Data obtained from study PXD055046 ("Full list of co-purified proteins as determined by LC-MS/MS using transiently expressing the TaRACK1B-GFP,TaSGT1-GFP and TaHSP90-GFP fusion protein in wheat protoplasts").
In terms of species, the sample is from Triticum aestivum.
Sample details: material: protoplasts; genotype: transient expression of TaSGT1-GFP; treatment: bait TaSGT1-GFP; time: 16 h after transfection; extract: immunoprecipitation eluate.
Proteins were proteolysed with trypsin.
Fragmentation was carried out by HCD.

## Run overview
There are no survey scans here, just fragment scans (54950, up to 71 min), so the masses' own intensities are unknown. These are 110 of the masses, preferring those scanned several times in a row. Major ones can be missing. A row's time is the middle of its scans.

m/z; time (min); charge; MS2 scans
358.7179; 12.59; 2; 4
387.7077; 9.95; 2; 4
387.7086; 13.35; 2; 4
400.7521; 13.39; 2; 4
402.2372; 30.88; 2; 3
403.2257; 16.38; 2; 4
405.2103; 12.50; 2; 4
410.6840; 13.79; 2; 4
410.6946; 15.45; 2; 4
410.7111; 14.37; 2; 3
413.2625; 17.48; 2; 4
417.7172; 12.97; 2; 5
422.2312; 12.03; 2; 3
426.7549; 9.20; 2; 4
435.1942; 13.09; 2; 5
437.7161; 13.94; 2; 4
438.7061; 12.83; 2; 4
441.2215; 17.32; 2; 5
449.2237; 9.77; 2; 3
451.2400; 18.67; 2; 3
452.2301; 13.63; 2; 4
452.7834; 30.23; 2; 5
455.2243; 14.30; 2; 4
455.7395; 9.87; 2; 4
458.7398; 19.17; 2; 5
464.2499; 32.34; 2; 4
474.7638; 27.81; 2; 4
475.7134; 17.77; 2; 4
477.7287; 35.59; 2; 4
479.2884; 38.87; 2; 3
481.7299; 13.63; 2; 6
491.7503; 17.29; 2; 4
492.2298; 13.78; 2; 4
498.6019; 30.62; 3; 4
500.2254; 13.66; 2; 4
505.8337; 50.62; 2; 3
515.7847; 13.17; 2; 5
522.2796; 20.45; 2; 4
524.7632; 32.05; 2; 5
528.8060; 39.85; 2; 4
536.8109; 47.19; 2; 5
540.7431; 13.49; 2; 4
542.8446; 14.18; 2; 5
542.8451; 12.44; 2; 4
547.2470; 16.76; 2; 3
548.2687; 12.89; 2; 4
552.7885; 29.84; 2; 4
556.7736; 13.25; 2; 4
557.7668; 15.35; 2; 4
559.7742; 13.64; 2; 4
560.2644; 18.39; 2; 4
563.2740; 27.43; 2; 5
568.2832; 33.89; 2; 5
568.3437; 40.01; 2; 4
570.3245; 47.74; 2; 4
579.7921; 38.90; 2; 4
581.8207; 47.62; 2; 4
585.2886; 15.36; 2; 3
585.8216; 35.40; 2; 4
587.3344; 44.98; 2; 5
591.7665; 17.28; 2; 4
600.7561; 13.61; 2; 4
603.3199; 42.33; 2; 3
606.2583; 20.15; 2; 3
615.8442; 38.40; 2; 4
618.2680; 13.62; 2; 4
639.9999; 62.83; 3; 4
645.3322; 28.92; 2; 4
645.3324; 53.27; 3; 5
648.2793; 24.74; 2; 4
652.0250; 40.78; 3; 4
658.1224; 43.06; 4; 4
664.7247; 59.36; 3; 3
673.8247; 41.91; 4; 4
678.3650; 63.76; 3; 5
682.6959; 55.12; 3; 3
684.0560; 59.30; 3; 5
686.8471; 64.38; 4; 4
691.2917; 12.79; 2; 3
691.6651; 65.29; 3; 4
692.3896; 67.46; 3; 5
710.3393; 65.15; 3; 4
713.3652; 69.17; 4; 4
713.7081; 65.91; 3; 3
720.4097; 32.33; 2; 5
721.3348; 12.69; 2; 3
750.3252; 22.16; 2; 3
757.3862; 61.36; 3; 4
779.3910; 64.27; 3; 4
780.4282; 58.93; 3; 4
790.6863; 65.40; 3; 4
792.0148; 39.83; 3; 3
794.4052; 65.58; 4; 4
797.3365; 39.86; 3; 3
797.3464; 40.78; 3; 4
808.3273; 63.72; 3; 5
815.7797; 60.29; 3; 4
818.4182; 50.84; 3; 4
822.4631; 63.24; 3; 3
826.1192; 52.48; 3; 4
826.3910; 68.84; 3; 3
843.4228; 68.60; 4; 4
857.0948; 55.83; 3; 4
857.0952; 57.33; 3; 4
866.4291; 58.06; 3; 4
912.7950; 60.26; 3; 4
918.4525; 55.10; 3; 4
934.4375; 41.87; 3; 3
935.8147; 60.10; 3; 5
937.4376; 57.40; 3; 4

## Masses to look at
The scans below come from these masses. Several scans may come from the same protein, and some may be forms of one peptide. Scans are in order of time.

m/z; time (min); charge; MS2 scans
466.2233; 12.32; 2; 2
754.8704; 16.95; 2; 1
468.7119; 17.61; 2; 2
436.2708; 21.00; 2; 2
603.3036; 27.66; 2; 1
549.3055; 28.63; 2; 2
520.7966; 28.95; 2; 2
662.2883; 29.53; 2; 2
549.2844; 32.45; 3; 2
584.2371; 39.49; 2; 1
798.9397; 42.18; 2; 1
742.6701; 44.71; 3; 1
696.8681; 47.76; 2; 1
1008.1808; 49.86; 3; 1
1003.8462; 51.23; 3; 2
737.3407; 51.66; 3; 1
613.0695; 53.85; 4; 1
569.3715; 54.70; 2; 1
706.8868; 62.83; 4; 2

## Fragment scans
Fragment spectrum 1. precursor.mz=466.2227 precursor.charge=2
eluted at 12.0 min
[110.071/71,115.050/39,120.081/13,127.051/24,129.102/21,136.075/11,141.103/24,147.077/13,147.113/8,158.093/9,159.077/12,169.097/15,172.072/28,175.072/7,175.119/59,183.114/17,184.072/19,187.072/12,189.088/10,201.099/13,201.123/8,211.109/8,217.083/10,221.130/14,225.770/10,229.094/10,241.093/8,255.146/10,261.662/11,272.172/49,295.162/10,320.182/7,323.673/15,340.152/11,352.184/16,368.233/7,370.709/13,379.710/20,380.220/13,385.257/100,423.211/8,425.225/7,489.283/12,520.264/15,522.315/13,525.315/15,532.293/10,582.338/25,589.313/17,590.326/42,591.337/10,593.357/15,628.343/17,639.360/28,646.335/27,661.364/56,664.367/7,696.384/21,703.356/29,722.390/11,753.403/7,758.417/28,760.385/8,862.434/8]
Suggested sequence: GGGGGGGM[Oxidation]LPR (confidence 99%)
Peak annotations: 115.05 b2; 158.09 y1-NH3; 172.07 b3; 175.12 y1; 201.10 a4; 229.09 b4; 255.15 y2-NH3; 272.17 y2; 295.16 y5²⁺; 320.18 y7-CH4SO²⁺; 323.67 y6²⁺; 352.18 y7²⁺; 368.23 y3-NH3; 385.26 y3; 525.32 y5-CH4SO; 532.29 y4; 582.34 y6-CH4SO; 589.31 y5; 639.36 y7-CH4SO; 646.34 y6; 696.38 y8-CH4SO; 703.36 y7; 753.40 y9-CH4SO; 760.39 y8

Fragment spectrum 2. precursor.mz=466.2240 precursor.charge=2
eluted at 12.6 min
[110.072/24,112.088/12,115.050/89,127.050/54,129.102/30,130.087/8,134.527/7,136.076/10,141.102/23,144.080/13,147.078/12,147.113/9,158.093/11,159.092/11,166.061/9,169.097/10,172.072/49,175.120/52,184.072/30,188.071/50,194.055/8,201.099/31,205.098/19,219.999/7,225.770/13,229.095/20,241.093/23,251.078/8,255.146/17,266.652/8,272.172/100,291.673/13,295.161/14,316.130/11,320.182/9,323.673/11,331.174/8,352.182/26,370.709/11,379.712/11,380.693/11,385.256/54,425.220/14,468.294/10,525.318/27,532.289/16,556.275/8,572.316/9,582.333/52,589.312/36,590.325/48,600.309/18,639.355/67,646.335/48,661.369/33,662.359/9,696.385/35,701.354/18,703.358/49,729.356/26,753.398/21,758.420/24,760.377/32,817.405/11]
Same precursor as scan 1. Shared peaks include that scan's y4, y5, y5²⁺, y6, y6²⁺, y7, y7²⁺ and y8.
Suggested sequence: GGGGGGGM[Oxidation]LPR (confidence 99%)
Peak annotations: 112.09 immonium R-NH3; 115.05 b2; 158.09 y1-NH3; 172.07 b3; 175.12 y1; 201.10 a4; 229.10 b4; 255.15 y2-NH3; 272.17 y2; 291.67 y6-CH4SO²⁺; 295.16 y5²⁺; 320.18 y7-CH4SO²⁺; 323.67 y6²⁺; 352.18 y7²⁺; 380.69 y8²⁺; 385.26 y3; 468.29 y4-CH4SO; 525.32 y5-CH4SO; 532.29 y4; 582.33 y6-CH4SO; 589.31 y5; 639.36 y7-CH4SO; 646.34 y6; 696.39 y8-CH4SO; 703.36 y7; 753.40 y9-CH4SO; 760.38 y8; 817.41 y9

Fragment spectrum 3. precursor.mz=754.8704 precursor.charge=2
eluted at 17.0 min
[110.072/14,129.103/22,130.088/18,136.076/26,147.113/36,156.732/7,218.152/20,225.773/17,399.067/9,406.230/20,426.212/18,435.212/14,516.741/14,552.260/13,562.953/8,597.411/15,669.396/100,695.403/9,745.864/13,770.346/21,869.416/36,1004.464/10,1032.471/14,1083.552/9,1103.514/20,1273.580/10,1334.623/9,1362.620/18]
Suggested sequence: RPGDSEQVYASTAK (confidence 99%)
Peak annotations: 129.10 y1-H2O; 130.09 y1-NH3; 136.08 immonium Y; 147.11 y1; 218.15 y2; 406.23 y4; 426.21 b4; 435.21 b8²⁺; 516.74 b9²⁺; 552.26 b10²⁺; 745.86 parent-H2O²⁺; 770.35 b7; 869.42 b8; 1032.47 b9; 1083.55 y10; 1103.51 b10; 1273.58 b12-H2O; 1334.62 y13-H2O; 1362.62 b13

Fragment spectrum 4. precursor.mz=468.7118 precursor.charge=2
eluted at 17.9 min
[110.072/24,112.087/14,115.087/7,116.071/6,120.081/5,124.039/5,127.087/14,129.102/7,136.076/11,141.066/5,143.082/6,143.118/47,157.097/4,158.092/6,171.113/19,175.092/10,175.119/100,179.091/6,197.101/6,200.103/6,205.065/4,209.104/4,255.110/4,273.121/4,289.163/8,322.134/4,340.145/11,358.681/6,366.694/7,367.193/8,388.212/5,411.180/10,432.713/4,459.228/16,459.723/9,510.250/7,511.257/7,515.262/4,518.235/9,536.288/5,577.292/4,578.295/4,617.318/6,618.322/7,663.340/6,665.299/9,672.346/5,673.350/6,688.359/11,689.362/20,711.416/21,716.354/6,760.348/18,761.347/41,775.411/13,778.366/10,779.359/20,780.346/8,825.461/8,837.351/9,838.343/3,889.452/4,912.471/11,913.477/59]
Suggested sequence: VGDFGGDNR (confidence 98%)
Peak annotations: 112.09 immonium R-NH3; 120.08 immonium F; 129.10 a2; 157.10 b2; 158.09 y1-NH3; 175.12 y1; 289.16 y2; 518.24 y5; 665.30 y6; 837.35 y8

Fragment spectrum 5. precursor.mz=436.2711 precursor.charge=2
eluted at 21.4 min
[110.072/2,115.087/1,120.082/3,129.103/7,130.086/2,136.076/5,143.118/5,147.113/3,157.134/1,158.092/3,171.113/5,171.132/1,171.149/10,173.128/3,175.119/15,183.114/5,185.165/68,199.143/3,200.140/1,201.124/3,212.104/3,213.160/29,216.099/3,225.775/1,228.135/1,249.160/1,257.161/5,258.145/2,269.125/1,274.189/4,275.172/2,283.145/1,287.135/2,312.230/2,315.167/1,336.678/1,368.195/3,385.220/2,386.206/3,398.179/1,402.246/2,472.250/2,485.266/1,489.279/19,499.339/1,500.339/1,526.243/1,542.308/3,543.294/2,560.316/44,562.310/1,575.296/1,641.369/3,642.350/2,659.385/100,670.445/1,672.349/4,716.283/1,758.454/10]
Suggested sequence: LVVASQVR (confidence 99%)
Peak annotations: 143.12 internal VA-CO; 158.09 y1-NH3; 171.11 internal VA; 171.15 internal VV-CO; 175.12 y1; 185.17 a2; 199.14 internal VV; 200.14 internal QV-CO; 213.16 b2; 216.10 internal SQ; 228.14 internal QV; 257.16 y2-NH3; 258.15 internal VAS; 269.13 internal ASQ-H2O; 274.19 y2; 287.14 internal ASQ; 312.23 b3; 315.17 internal SQV; 385.22 y3-NH3; 386.21 internal VASQ; 402.25 y3; 472.25 y4-NH3; 489.28 y4; 542.31 y5-H2O; 543.29 y5-NH3; 560.32 y5; 641.37 y6-H2O; 659.39 y6; 758.45 y7

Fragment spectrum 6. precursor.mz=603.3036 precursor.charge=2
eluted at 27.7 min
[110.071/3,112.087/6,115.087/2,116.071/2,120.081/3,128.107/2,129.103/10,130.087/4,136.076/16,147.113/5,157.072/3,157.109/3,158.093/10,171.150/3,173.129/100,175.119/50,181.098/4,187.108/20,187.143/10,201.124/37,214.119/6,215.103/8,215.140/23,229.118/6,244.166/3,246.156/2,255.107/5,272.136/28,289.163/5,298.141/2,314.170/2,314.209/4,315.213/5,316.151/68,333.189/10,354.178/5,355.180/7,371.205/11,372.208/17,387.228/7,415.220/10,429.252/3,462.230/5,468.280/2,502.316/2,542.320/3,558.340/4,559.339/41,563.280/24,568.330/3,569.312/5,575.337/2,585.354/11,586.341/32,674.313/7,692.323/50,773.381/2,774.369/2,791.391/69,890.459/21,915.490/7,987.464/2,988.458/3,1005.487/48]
Suggested sequence: SLDVVETESAR (confidence 99%)
Peak annotations: 112.09 immonium R-NH3; 157.11 y1-H2O; 158.09 y1-NH3; 173.13 a2; 175.12 y1; 187.11 internal DV-CO; 201.12 b2; 215.10 internal DV; 229.12 internal LD; 246.16 y2; 298.14 b3-H2O; 314.17 internal DVV; 316.15 b3; 333.19 y3; 387.23 a4; 415.22 b4; 462.23 y4; 563.28 y5; 674.31 y6-H2O; 692.32 y6; 773.38 y7-H2O; 774.37 y7-NH3; 791.39 y7; 890.46 y8; 988.46 y9-NH3; 1005.49 y9

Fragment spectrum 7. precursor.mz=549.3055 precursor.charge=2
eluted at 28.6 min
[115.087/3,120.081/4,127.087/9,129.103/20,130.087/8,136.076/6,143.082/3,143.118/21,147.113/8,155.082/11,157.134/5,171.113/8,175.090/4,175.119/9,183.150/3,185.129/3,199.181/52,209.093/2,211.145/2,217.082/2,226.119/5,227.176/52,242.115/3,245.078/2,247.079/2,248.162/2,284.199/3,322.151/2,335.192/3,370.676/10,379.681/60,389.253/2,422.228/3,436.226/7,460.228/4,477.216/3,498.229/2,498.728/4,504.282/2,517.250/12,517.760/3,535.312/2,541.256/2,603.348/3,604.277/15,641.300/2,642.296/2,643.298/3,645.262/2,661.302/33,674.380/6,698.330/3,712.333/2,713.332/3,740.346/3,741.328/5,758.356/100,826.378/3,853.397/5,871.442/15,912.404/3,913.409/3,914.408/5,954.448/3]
Suggested sequence: LILPGSGGGGGGR (confidence 99%)
Peak annotations: 127.09 internal PG-CO; 155.08 internal PG; 175.12 y1; 183.15 internal LP-CO; 199.18 a2; 211.15 internal LP; 227.18 b2; 242.12 internal PGS; 322.15 y9-H2O²⁺; 370.68 y10-H2O²⁺; 379.68 y10²⁺; 436.23 y11²⁺; 460.23 y6; 517.25 y7; 604.28 y8; 643.30 y9-H2O; 661.30 y9; 740.35 y10-H2O; 741.33 y10-NH3; 758.36 y10; 871.44 y11

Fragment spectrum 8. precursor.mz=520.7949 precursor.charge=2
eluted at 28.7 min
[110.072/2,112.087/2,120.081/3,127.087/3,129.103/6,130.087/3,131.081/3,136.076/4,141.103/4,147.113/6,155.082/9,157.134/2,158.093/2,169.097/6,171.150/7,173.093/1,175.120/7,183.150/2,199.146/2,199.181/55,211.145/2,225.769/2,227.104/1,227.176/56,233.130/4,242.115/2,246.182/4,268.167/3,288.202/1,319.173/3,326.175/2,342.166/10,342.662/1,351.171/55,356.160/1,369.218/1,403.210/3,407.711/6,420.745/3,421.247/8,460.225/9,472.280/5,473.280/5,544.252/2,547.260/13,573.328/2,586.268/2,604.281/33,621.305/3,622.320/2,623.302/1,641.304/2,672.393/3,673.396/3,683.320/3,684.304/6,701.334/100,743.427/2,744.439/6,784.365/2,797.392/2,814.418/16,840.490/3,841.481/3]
Suggested sequence: LILPGSGGGGGR (confidence 99%)
Peak annotations: 112.09 immonium R-NH3; 127.09 internal PG-CO; 155.08 internal PG; 158.09 y1-NH3; 175.12 y1; 183.15 internal LP-CO; 199.18 a2; 211.15 internal LP; 227.18 b2; 242.12 internal PGS; 268.17 internal LPG; 342.17 y9-H2O²⁺; 351.17 y9²⁺; 356.16 internal PGSGG; 403.21 y5; 407.71 y10²⁺; 460.23 y6; 547.26 y7; 586.27 y8-H2O; 604.28 y8; 683.32 y9-H2O; 684.30 y9-NH3; 701.33 y9; 797.39 y10-NH3; 814.42 y10

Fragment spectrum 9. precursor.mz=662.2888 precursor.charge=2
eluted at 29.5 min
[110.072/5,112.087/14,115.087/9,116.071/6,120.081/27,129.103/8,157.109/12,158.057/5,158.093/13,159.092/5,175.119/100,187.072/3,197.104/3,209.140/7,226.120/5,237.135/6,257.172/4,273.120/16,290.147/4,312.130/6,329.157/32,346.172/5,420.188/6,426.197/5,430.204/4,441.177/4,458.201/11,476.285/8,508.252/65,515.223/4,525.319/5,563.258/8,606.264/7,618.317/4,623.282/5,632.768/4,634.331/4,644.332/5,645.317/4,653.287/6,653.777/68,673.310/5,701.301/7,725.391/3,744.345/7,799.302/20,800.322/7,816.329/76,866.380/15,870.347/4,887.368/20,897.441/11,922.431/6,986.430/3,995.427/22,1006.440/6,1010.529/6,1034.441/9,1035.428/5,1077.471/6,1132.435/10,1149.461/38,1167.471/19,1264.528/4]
Suggested sequence: RGDEGWDAFDR (confidence 99%)
Peak annotations: 112.09 immonium R-NH3; 120.08 immonium F; 157.11 y1-H2O; 158.09 y1-NH3; 159.09 immonium W; 175.12 y1; 187.07 internal EG; 197.10 b2-NH3; 273.12 y2-NH3; 290.15 y2; 312.13 b3-NH3; 329.16 b3; 420.19 y3-NH3; 430.20 a4; 441.18 b4-NH3; 458.20 b4; 508.25 y4; 515.22 b5; 623.28 y5; 653.29 parent-H2O²⁺; 653.78 parent-NH3²⁺; 673.31 a6; 701.30 b6; 799.30 b7-NH3; 816.33 b7; 866.38 y7; 870.35 b8-NH3; 887.37 b8; 995.43 y8; 1006.44 a9; 1034.44 b9; 1132.44 b10-NH3; 1149.46 b10; 1167.47 y10

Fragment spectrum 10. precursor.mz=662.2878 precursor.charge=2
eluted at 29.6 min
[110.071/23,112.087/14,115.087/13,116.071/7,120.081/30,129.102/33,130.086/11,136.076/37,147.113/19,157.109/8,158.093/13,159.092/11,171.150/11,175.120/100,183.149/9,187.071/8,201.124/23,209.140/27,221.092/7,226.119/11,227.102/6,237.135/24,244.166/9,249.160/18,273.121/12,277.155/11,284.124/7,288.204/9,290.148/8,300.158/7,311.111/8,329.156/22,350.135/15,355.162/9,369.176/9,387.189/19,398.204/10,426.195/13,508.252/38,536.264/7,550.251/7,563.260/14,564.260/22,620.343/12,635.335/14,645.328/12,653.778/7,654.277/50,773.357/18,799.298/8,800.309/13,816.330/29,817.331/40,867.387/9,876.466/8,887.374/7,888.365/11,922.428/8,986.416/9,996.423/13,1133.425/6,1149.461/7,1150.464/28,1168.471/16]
Same precursor as scan 9 and at about the same time. Recurring here: scan 9's b3, b7, b8, b10, y1, y2 and y4.
Suggested sequence: RGDEGWDAFDR (confidence 99%)
Peak annotations: 112.09 immonium R-NH3; 120.08 immonium F; 157.11 y1-H2O; 158.09 y1-NH3; 159.09 immonium W; 175.12 y1; 273.12 y2-NH3; 290.15 y2; 329.16 b3; 508.25 y4; 653.78 parent-NH3²⁺; 799.30 b7-NH3; 816.33 b7; 887.37 b8; 1149.46 b10; 1150.46 y10-NH3

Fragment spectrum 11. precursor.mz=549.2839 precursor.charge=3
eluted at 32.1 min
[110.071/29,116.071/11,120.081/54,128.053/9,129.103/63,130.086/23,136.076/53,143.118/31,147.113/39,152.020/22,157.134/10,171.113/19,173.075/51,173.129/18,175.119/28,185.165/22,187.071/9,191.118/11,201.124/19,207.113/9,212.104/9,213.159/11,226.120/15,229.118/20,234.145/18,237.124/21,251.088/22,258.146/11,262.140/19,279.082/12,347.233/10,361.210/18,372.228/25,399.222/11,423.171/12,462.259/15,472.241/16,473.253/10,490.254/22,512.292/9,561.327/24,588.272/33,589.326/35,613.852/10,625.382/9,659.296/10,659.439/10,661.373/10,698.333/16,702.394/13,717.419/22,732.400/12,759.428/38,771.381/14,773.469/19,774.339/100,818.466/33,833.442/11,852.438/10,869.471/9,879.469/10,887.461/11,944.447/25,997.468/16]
Suggested sequence: RSQTDADLGIVEVDK (confidence 99%)
Peak annotations: 129.10 y1-H2O; 130.09 y1-NH3; 147.11 y1; 237.12 b4²⁺; 262.14 y2; 361.21 y3; 399.22 internal DLGI; 472.24 y4-H2O; 473.25 b4; 490.25 y4; 588.27 b5; 589.33 y5; 702.39 y6; 759.43 y7; 774.34 b7; 944.45 b9

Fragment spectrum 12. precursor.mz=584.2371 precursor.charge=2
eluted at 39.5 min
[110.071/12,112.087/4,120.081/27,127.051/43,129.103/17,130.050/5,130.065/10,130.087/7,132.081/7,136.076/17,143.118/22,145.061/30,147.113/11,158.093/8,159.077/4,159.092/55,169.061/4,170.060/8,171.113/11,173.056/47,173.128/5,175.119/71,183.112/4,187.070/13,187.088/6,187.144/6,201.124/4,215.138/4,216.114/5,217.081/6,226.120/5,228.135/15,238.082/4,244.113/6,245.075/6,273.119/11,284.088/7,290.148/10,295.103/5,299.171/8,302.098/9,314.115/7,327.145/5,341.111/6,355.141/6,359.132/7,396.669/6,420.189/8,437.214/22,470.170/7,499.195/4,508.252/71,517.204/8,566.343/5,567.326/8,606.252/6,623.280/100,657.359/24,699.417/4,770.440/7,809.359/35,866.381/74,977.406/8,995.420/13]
Against scan 10, the neutral mass is about 156.10 Da lighter. Recurring here: that scan's y1, y2 and y4. Moved by the same mass: that scan's b3 to 173.06 (b2 here).
Suggested sequence: GDEGWDAFDR (confidence 99%)
Peak annotations: 112.09 immonium R-NH3; 120.08 immonium F; 145.06 a2; 158.09 y1-NH3; 159.08 internal EG-CO; 159.09 immonium W; 169.06 internal EG-H2O; 173.06 b2; 175.12 y1; 187.07 internal EG; 217.08 internal DE-CO; 245.08 internal DE; 273.12 y2-NH3; 284.09 b3-H2O; 290.15 y2; 302.10 b3; 341.11 b4-H2O; 396.67 y6-NH3²⁺; 420.19 y3-NH3; 437.21 y3; 508.25 y4; 606.25 y5-NH3; 623.28 y5; 809.36 y6; 866.38 y7; 977.41 y8-H2O; 995.42 y8

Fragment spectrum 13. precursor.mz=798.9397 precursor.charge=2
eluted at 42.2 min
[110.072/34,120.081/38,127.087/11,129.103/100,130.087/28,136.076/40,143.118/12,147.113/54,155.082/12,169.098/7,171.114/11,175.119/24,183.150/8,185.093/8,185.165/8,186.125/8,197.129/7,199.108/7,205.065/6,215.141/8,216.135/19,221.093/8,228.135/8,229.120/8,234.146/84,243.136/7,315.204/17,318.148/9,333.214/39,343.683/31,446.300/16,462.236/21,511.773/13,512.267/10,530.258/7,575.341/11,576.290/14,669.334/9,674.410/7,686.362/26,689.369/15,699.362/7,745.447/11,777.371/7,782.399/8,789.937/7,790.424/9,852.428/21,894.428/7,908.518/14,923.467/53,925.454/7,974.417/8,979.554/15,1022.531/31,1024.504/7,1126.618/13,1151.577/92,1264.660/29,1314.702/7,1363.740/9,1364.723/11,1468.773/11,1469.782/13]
Suggested sequence: KGPSTFAYAVEIVSK (confidence 90%)
Peak annotations: 120.08 immonium F; 127.09 internal GP-CO; 129.10 y1-H2O; 130.09 y1-NH3; 136.08 immonium Y; 143.12 internal AV-CO; 147.11 y1; 155.08 internal GP; 169.10 b2-NH3; 171.11 internal AV; 185.09 internal PS; 186.13 b2; 215.14 internal EI-CO; 216.14 y2-H2O; 229.12 internal VE; 234.15 y2; 243.14 internal EI; 315.20 y3-H2O; 333.21 y3; 446.30 y4; 462.24 b9²⁺; 511.77 b10²⁺; 575.34 y5; 576.29 b11²⁺; 674.41 y6; 689.37 b7; 745.45 y7; 789.94 parent-H2O²⁺; 790.42 parent-NH3²⁺; 852.43 b8; 908.52 y8; 923.47 b9; 979.55 y9; 1022.53 b10; 1126.62 y10; 1151.58 b11; 1264.66 b12; 1314.70 y12; 1363.74 b13; 1468.77 y14; 1469.78 y14 M+1

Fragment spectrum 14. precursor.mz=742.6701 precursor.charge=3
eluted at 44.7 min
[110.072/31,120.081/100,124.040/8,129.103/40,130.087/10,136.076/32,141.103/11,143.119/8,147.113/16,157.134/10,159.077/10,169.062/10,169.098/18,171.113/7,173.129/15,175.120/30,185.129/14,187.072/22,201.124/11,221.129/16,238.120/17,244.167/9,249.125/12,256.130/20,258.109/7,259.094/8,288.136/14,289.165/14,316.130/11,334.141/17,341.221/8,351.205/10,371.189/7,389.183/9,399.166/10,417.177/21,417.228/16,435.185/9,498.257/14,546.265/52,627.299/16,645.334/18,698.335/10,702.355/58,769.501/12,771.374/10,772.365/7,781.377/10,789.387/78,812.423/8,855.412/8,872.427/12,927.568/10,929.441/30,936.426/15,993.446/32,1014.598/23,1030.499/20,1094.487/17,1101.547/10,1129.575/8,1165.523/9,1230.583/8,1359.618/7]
Suggested sequence: EGFTPASIEEATGM[Oxidation]SGVEQNR (confidence 99%)
Peak annotations: 120.08 immonium F; 141.10 internal PA-CO; 159.08 a2; 169.06 b2-H2O; 169.10 internal PA; 173.13 internal SI-CO; 175.12 y1; 187.07 b2; 201.12 internal SI; 221.13 internal FT-CO; 238.12 internal PAS-H2O; 249.13 internal FT; 256.13 internal PAS; 258.11 internal EQ; 259.09 internal EE; 289.17 y2; 316.13 b3-H2O; 334.14 b3; 417.18 b4-H2O; 435.19 b4; 498.26 internal PASIE; 546.27 y4; 627.30 internal PASIEE; 645.33 y5; 702.36 y6; 771.37 y7-H2O; 772.37 y7-NH3; 789.39 y7; 872.43 y8-CH4SO; 929.44 y9-CH4SO; 936.43 y8; 993.45 y9; 1030.50 y10-CH4SO; 1094.49 y10; 1165.52 y11; 1230.58 y12-CH4SO; 1359.62 y13-CH4SO

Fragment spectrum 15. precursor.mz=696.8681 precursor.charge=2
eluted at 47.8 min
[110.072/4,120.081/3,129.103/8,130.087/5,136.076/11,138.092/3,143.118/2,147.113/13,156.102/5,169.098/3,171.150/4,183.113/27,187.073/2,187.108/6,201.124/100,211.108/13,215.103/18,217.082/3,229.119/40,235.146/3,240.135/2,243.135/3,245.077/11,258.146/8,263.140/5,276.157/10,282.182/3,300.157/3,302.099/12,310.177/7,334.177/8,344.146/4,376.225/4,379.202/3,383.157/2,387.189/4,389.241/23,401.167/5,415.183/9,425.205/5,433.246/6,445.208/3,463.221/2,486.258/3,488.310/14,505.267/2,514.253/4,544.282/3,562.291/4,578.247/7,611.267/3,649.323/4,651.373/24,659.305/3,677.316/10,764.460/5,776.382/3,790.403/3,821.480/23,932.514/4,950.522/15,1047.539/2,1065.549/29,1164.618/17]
Suggested sequence: EVVDEGIYVLEK (confidence 99%)
Peak annotations: 129.10 y1-H2O; 130.09 y1-NH3; 136.08 immonium Y; 147.11 y1; 187.07 internal EG; 187.11 internal VD-CO; 201.12 a2; 211.11 b2-H2O; 215.10 internal VD; 217.08 internal DE-CO; 229.12 b2; 235.15 internal YV-CO; 243.14 internal LE; 245.08 internal DE; 258.15 y2-H2O; 263.14 internal YV; 276.16 y2; 300.16 internal EGI; 302.10 internal DEG; 310.18 b3-H2O; 334.18 internal GIY; 344.15 internal VDE; 376.23 internal IYV; 389.24 y3; 401.17 internal VDEG; 415.18 internal DEGI; 425.21 b4-H2O; 433.25 internal GIYV; 463.22 internal EGIY; 488.31 y4; 505.27 internal YVLE; 611.27 b6-H2O; 651.37 y5; 764.46 y6; 821.48 y7; 932.51 y8-H2O; 950.52 y8; 1047.54 y9-H2O; 1065.55 y9; 1164.62 y10

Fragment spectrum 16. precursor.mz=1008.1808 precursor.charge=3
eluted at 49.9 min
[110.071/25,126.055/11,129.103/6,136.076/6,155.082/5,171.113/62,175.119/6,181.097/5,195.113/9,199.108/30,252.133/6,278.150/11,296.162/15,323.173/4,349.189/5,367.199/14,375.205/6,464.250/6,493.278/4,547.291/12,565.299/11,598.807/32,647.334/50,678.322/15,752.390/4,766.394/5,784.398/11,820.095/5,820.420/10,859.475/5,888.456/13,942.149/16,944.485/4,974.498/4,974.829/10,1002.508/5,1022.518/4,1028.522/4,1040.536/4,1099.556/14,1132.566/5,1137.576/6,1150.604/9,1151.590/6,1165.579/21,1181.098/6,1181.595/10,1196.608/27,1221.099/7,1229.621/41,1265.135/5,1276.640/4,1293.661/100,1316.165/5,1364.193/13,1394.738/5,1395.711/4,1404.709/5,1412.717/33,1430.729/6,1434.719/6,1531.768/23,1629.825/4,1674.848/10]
Suggested sequence: TPPPTAPPGQLYQPFHPPPNPLPENYR (confidence 99%)
Peak annotations: 110.07 immonium H; 136.08 immonium Y; 155.08 internal PG; 171.11 a2; 175.12 y1; 181.10 b2-H2O; 195.11 internal PP; 199.11 b2; 252.13 internal PPG; 278.15 b3-H2O; 296.16 b3; 323.17 internal APPG; 367.20 internal PPTA; 375.21 b4-H2O; 464.25 internal PPPTA; 493.28 internal PPGQL; 547.29 b6-H2O; 565.30 b6; 598.81 y10²⁺; 647.33 y11²⁺; 678.32 y5; 888.46 y7; 942.15 y25³⁺; 944.49 b10; 974.50 y26³⁺; 974.83 y26³⁺ M+1; 1002.51 y8; 1040.54 b11-NH3; 1099.56 y9; 1132.57 y19²⁺; 1181.10 y20²⁺; 1181.60 y20²⁺ M+1; 1196.61 y10; 1221.10 y21-NH3²⁺; 1229.62 y21²⁺; 1265.14 y22²⁺; 1276.64 y11-NH3; 1293.66 y11; 1364.19 y24²⁺; 1412.72 y25²⁺; 1430.73 y12; 1674.85 y14

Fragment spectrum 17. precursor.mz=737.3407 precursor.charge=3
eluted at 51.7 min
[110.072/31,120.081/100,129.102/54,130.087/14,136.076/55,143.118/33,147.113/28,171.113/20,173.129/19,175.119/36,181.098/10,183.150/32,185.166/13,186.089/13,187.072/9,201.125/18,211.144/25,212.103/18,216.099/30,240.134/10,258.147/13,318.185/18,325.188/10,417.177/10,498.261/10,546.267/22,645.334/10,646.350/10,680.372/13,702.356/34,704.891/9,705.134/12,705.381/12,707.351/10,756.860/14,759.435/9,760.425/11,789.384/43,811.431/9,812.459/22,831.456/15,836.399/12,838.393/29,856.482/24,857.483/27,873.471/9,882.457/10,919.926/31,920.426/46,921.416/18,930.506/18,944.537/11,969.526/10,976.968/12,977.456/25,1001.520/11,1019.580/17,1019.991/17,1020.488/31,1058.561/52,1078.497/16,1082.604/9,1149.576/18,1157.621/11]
Compared with scan 14, the neutral mass is about 15.99 Da lighter. The peaks in common include that scan's b2, y1, y4, y5, y6 and y7. Moved by the same mass: scan 14's y8 to 920.43, y9 to 977.46, y10 to 1078.50.
Suggested sequence: EGFTPASIEEATGMSGVEQNR (confidence 90%)
Peak annotations: 120.08 immonium F; 175.12 y1; 187.07 b2; 417.18 b4-H2O; 498.26 internal PASIE; 546.27 y4; 645.33 y5; 702.36 y6; 789.38 y7; 920.43 y8; 977.46 y9; 1078.50 y10

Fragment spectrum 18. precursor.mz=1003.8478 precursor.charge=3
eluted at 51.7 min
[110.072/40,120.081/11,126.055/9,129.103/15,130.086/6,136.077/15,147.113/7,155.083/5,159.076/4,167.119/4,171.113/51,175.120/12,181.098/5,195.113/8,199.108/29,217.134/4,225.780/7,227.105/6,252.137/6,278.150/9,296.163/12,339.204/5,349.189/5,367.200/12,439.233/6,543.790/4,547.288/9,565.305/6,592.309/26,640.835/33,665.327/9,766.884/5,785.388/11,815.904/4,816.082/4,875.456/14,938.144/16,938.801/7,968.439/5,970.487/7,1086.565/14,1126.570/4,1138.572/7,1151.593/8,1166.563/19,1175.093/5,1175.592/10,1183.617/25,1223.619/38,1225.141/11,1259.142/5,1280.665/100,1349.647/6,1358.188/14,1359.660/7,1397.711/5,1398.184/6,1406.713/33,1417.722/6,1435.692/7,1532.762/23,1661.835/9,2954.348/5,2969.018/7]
Suggested sequence: TPPPTAPPGQLYQPFHPPPNPLPETYR (confidence 90%)
Peak annotations: 110.07 immonium H; 120.08 immonium F; 136.08 immonium Y; 155.08 internal PG; 167.12 internal PP-CO; 171.11 a2; 175.12 y1; 181.10 b2-H2O; 195.11 internal PP; 199.11 b2; 227.11 internal PE; 252.14 internal PPG; 278.15 b3-H2O; 296.16 b3; 367.20 internal PPTA; 439.23 y3; 543.79 y9²⁺; 547.29 b6-H2O; 565.31 b6; 592.31 y10²⁺; 640.84 y11²⁺; 665.33 y5; 875.46 y7; 1086.57 y9; 1183.62 y10; 1280.67 y11; 1397.71 y25-NH3²⁺; 1417.72 y12; 1661.84 y14

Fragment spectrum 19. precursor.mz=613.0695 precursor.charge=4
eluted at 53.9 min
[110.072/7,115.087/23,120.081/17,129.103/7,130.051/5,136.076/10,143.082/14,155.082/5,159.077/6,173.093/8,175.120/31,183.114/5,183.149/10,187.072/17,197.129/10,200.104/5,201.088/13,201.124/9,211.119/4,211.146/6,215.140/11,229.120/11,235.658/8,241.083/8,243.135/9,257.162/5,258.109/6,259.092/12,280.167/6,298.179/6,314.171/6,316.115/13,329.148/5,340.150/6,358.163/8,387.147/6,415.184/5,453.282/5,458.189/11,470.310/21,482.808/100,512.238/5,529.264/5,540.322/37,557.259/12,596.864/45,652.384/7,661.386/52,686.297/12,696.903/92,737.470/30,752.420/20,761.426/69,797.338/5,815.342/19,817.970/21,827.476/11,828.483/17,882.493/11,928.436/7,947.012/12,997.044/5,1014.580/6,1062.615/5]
Suggested sequence: AAGEEVEELEAEIDARPAVPVVR (confidence 99%)
Peak annotations: 115.09 a2; 143.08 b2; 159.08 internal GE-CO; 173.09 internal EA-CO; 175.12 y1; 187.07 internal GE; 197.13 internal VP; 200.10 b3; 201.09 internal EA; 201.12 internal EV-CO; 215.14 internal EL-CO; 229.12 internal EV; 235.66 y4²⁺; 241.08 internal EE-H2O; 243.14 internal EL; 257.16 y2-NH3; 258.11 internal AGE; 259.09 internal EE; 314.17 internal LEA; 316.12 internal GEE; 329.15 b4; 340.15 internal EEV-H2O; 358.16 internal EEV; 415.18 internal GEEV; 453.28 y4-NH3; 458.19 b5; 470.31 y4; 482.81 y9²⁺; 529.26 a6; 540.32 y10²⁺; 557.26 b6; 596.86 y11²⁺; 652.38 y12-H2O²⁺; 661.39 y12²⁺; 686.30 b7; 696.90 y13²⁺; 737.47 y7; 752.42 y14-H2O²⁺; 761.43 y14²⁺; 797.34 b8-H2O; 815.34 b8; 817.97 y15²⁺; 882.49 y16²⁺; 928.44 b9; 947.01 y17²⁺; 1062.62 y10-NH3

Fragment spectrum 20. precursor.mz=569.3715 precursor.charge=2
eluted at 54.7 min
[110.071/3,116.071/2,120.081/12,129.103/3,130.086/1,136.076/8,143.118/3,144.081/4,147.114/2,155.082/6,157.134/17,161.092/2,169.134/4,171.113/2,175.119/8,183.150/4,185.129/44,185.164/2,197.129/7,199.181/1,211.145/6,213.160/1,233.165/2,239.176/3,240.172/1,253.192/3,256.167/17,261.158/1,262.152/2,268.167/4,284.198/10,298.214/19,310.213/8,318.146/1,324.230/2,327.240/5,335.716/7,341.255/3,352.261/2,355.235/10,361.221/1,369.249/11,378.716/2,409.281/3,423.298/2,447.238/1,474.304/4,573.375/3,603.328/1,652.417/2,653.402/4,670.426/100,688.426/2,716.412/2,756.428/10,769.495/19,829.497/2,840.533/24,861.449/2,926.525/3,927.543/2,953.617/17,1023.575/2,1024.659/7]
Suggested sequence: IALAVPVLVSR (confidence 99%)
Peak annotations: 143.12 internal AV-CO; 157.13 a2; 169.13 internal VP-CO; 171.11 internal AV; 175.12 y1; 185.13 b2; 185.16 internal VL-CO; 197.13 internal VP; 213.16 internal VL; 256.17 internal ALA; 262.15 y2; 268.17 internal AVP; 284.20 internal LAV; 298.21 b3; 310.21 internal PVL; 335.72 y6²⁺; 341.26 a4; 355.24 internal ALAV; 361.22 y3; 369.25 b4; 409.28 internal VPVL; 474.30 y4; 573.38 y5; 652.42 y6-H2O; 653.40 y6-NH3; 670.43 y6; 769.50 y7; 840.53 y8; 953.62 y9; 1024.66 y10

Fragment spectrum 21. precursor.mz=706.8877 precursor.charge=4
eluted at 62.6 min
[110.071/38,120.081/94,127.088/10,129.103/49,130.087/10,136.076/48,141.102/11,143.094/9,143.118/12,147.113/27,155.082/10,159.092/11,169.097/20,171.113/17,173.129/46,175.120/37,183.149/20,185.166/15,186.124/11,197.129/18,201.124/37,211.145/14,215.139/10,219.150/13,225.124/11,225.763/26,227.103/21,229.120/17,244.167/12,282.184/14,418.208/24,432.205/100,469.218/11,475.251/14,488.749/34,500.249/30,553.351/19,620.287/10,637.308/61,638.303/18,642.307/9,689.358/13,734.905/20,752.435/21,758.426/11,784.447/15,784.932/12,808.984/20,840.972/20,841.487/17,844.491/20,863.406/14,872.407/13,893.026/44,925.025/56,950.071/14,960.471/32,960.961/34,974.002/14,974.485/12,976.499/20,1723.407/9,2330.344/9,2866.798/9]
Suggested sequence: RVEDHPELPALVEVVM[Oxidation]DLGRPPLAR (confidence 90%)
Peak annotations: 110.07 immonium H; 120.08 b2-NH3²⁺; 175.12 y1; 282.18 internal LPA; 432.21 b7²⁺; 488.75 b8²⁺; 500.25 b4; 553.35 y5; 620.29 b5-NH3; 637.31 b5; 734.91 y13²⁺; 752.44 y14-CH4SO²⁺; 784.45 y14²⁺; 808.98 y15-CH4SO²⁺; 840.97 y15²⁺; 863.41 b7; 893.03 y17-CH4SO²⁺; 925.03 y17²⁺; 976.50 b8

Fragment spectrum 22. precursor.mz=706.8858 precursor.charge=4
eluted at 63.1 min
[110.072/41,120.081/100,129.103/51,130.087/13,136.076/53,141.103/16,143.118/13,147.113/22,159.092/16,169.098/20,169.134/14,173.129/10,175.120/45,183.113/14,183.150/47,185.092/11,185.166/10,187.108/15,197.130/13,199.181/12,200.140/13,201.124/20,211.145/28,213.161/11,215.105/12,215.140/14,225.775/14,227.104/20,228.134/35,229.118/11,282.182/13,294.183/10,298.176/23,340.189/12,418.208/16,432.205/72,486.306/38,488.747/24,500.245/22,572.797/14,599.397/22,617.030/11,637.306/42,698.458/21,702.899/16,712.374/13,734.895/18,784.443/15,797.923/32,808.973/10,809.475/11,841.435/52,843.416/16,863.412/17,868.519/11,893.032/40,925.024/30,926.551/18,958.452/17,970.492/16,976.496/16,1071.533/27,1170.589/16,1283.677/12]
Same precursor as scan 21. Shared peaks include that scan's b7, b7²⁺, b8, b8²⁺, y1, y13²⁺, y14²⁺ and y17²⁺.
Suggested sequence: RVEDHPELPALVEVVM[Oxidation]DLGRPPLAR (confidence 90%)
Peak annotations: 110.07 immonium H; 120.08 b2-NH3²⁺; 175.12 y1; 282.18 internal LPA; 340.19 internal PEL; 432.21 b7²⁺; 488.75 b8²⁺; 500.25 b4; 572.80 b10²⁺; 637.31 b5; 702.90 y13-CH4SO²⁺; 734.90 y13²⁺; 784.44 y14²⁺; 863.41 b7; 893.03 y17-CH4SO²⁺; 925.02 y17²⁺; 976.50 b8

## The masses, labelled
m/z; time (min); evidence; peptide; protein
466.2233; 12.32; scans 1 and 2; GGGGGGGM[Oxidation]LPR; Rubisco accumulation factor 1 C-terminal domain-containing protein (A0A3B5XYS0)
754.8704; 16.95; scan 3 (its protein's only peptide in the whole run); RPGDSEQVYASTAK; UDP-glucose 4-epimerase (A0A3B6MV50) (rests on one peptide)
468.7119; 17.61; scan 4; VGDFGGDNR; AAA+ ATPase domain-containing protein (A0A9R1LRJ3)
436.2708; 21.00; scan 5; LVVASQVR; Rubisco accumulation factor 1 C-terminal domain-containing protein (A0A3B5XYS0)
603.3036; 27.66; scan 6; SLDVVETESAR; Rubisco accumulation factor 1 C-terminal domain-containing protein (A0A3B5XYS0)
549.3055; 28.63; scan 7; LILPGSGGGGGGR; Rubisco accumulation factor 1 C-terminal domain-containing protein (A0A3B5XYS0)
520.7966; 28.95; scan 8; LILPGSGGGGGR; a variant or close relative of Rubisco accumulation factor 1 C-terminal domain-containing protein (A0A3B5XYS0)
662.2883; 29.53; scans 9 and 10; RGDEGWDAFDR; Rubisco accumulation factor 1 C-terminal domain-containing protein (A0A3B5XYS0)
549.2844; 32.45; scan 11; RSQTDADLGIVEVDK; Rubisco accumulation factor 1 C-terminal domain-containing protein (A0A3B5XYS0)
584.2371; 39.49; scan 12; GDEGWDAFDR; Rubisco accumulation factor 1 C-terminal domain-containing protein (A0A3B5XYS0)
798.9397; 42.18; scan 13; KGPSTFAYAVEIVSK; AAA+ ATPase domain-containing protein (A0A9R1LRJ3)
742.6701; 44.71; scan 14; EGFTPASIEEATGM[Oxidation]SGVEQNR; Rubisco accumulation factor 1 C-terminal domain-containing protein (A0A3B5XYS0)
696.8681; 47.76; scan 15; EVVDEGIYVLEK; Rubisco accumulation factor 1 C-terminal domain-containing protein (A0A3B5XYS0)
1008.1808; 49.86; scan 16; TPPPTAPPGQLYQPFHPPPNPLPENYR; a variant or close relative of Rubisco accumulation factor 1 C-terminal domain-containing protein (A0A3B5XYS0)
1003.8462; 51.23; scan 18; TPPPTAPPGQLYQPFHPPPNPLPETYR; Rubisco accumulation factor 1 C-terminal domain-containing protein (A0A3B5XYS0)
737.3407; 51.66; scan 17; EGFTPASIEEATGMSGVEQNR; Rubisco accumulation factor 1 C-terminal domain-containing protein (A0A3B5XYS0)
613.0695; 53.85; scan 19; AAGEEVEELEAEIDARPAVPVVR; Rubisco accumulation factor 1 C-terminal domain-containing protein (A0A3B5XYS0)
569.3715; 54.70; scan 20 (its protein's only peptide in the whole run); IALAVPVLVSR; NFYC-B6 (rests on one peptide)
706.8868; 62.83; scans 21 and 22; RVEDHPELPALVEVVM[Oxidation]DLGRPPLAR; AAA+ ATPase domain-containing protein (A0A9R1LRJ3)

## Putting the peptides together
- Scans 1, 2, 5, 6, 7, 8, 9, 10, 11, 12, 14, 15, 16, 17, 18 and 19: 13 peptides of Rubisco accumulation factor 1 C-terminal domain-containing protein (A0A3B5XYS0) or of its close relatives.
- Scans 4, 13, 21 and 22: 3 peptides of AAA+ ATPase domain-containing protein (CFC21_096104, A0A9R1LRJ3). These scans cover residues 124-148, 173-181 and 380-394 of its 695 residues.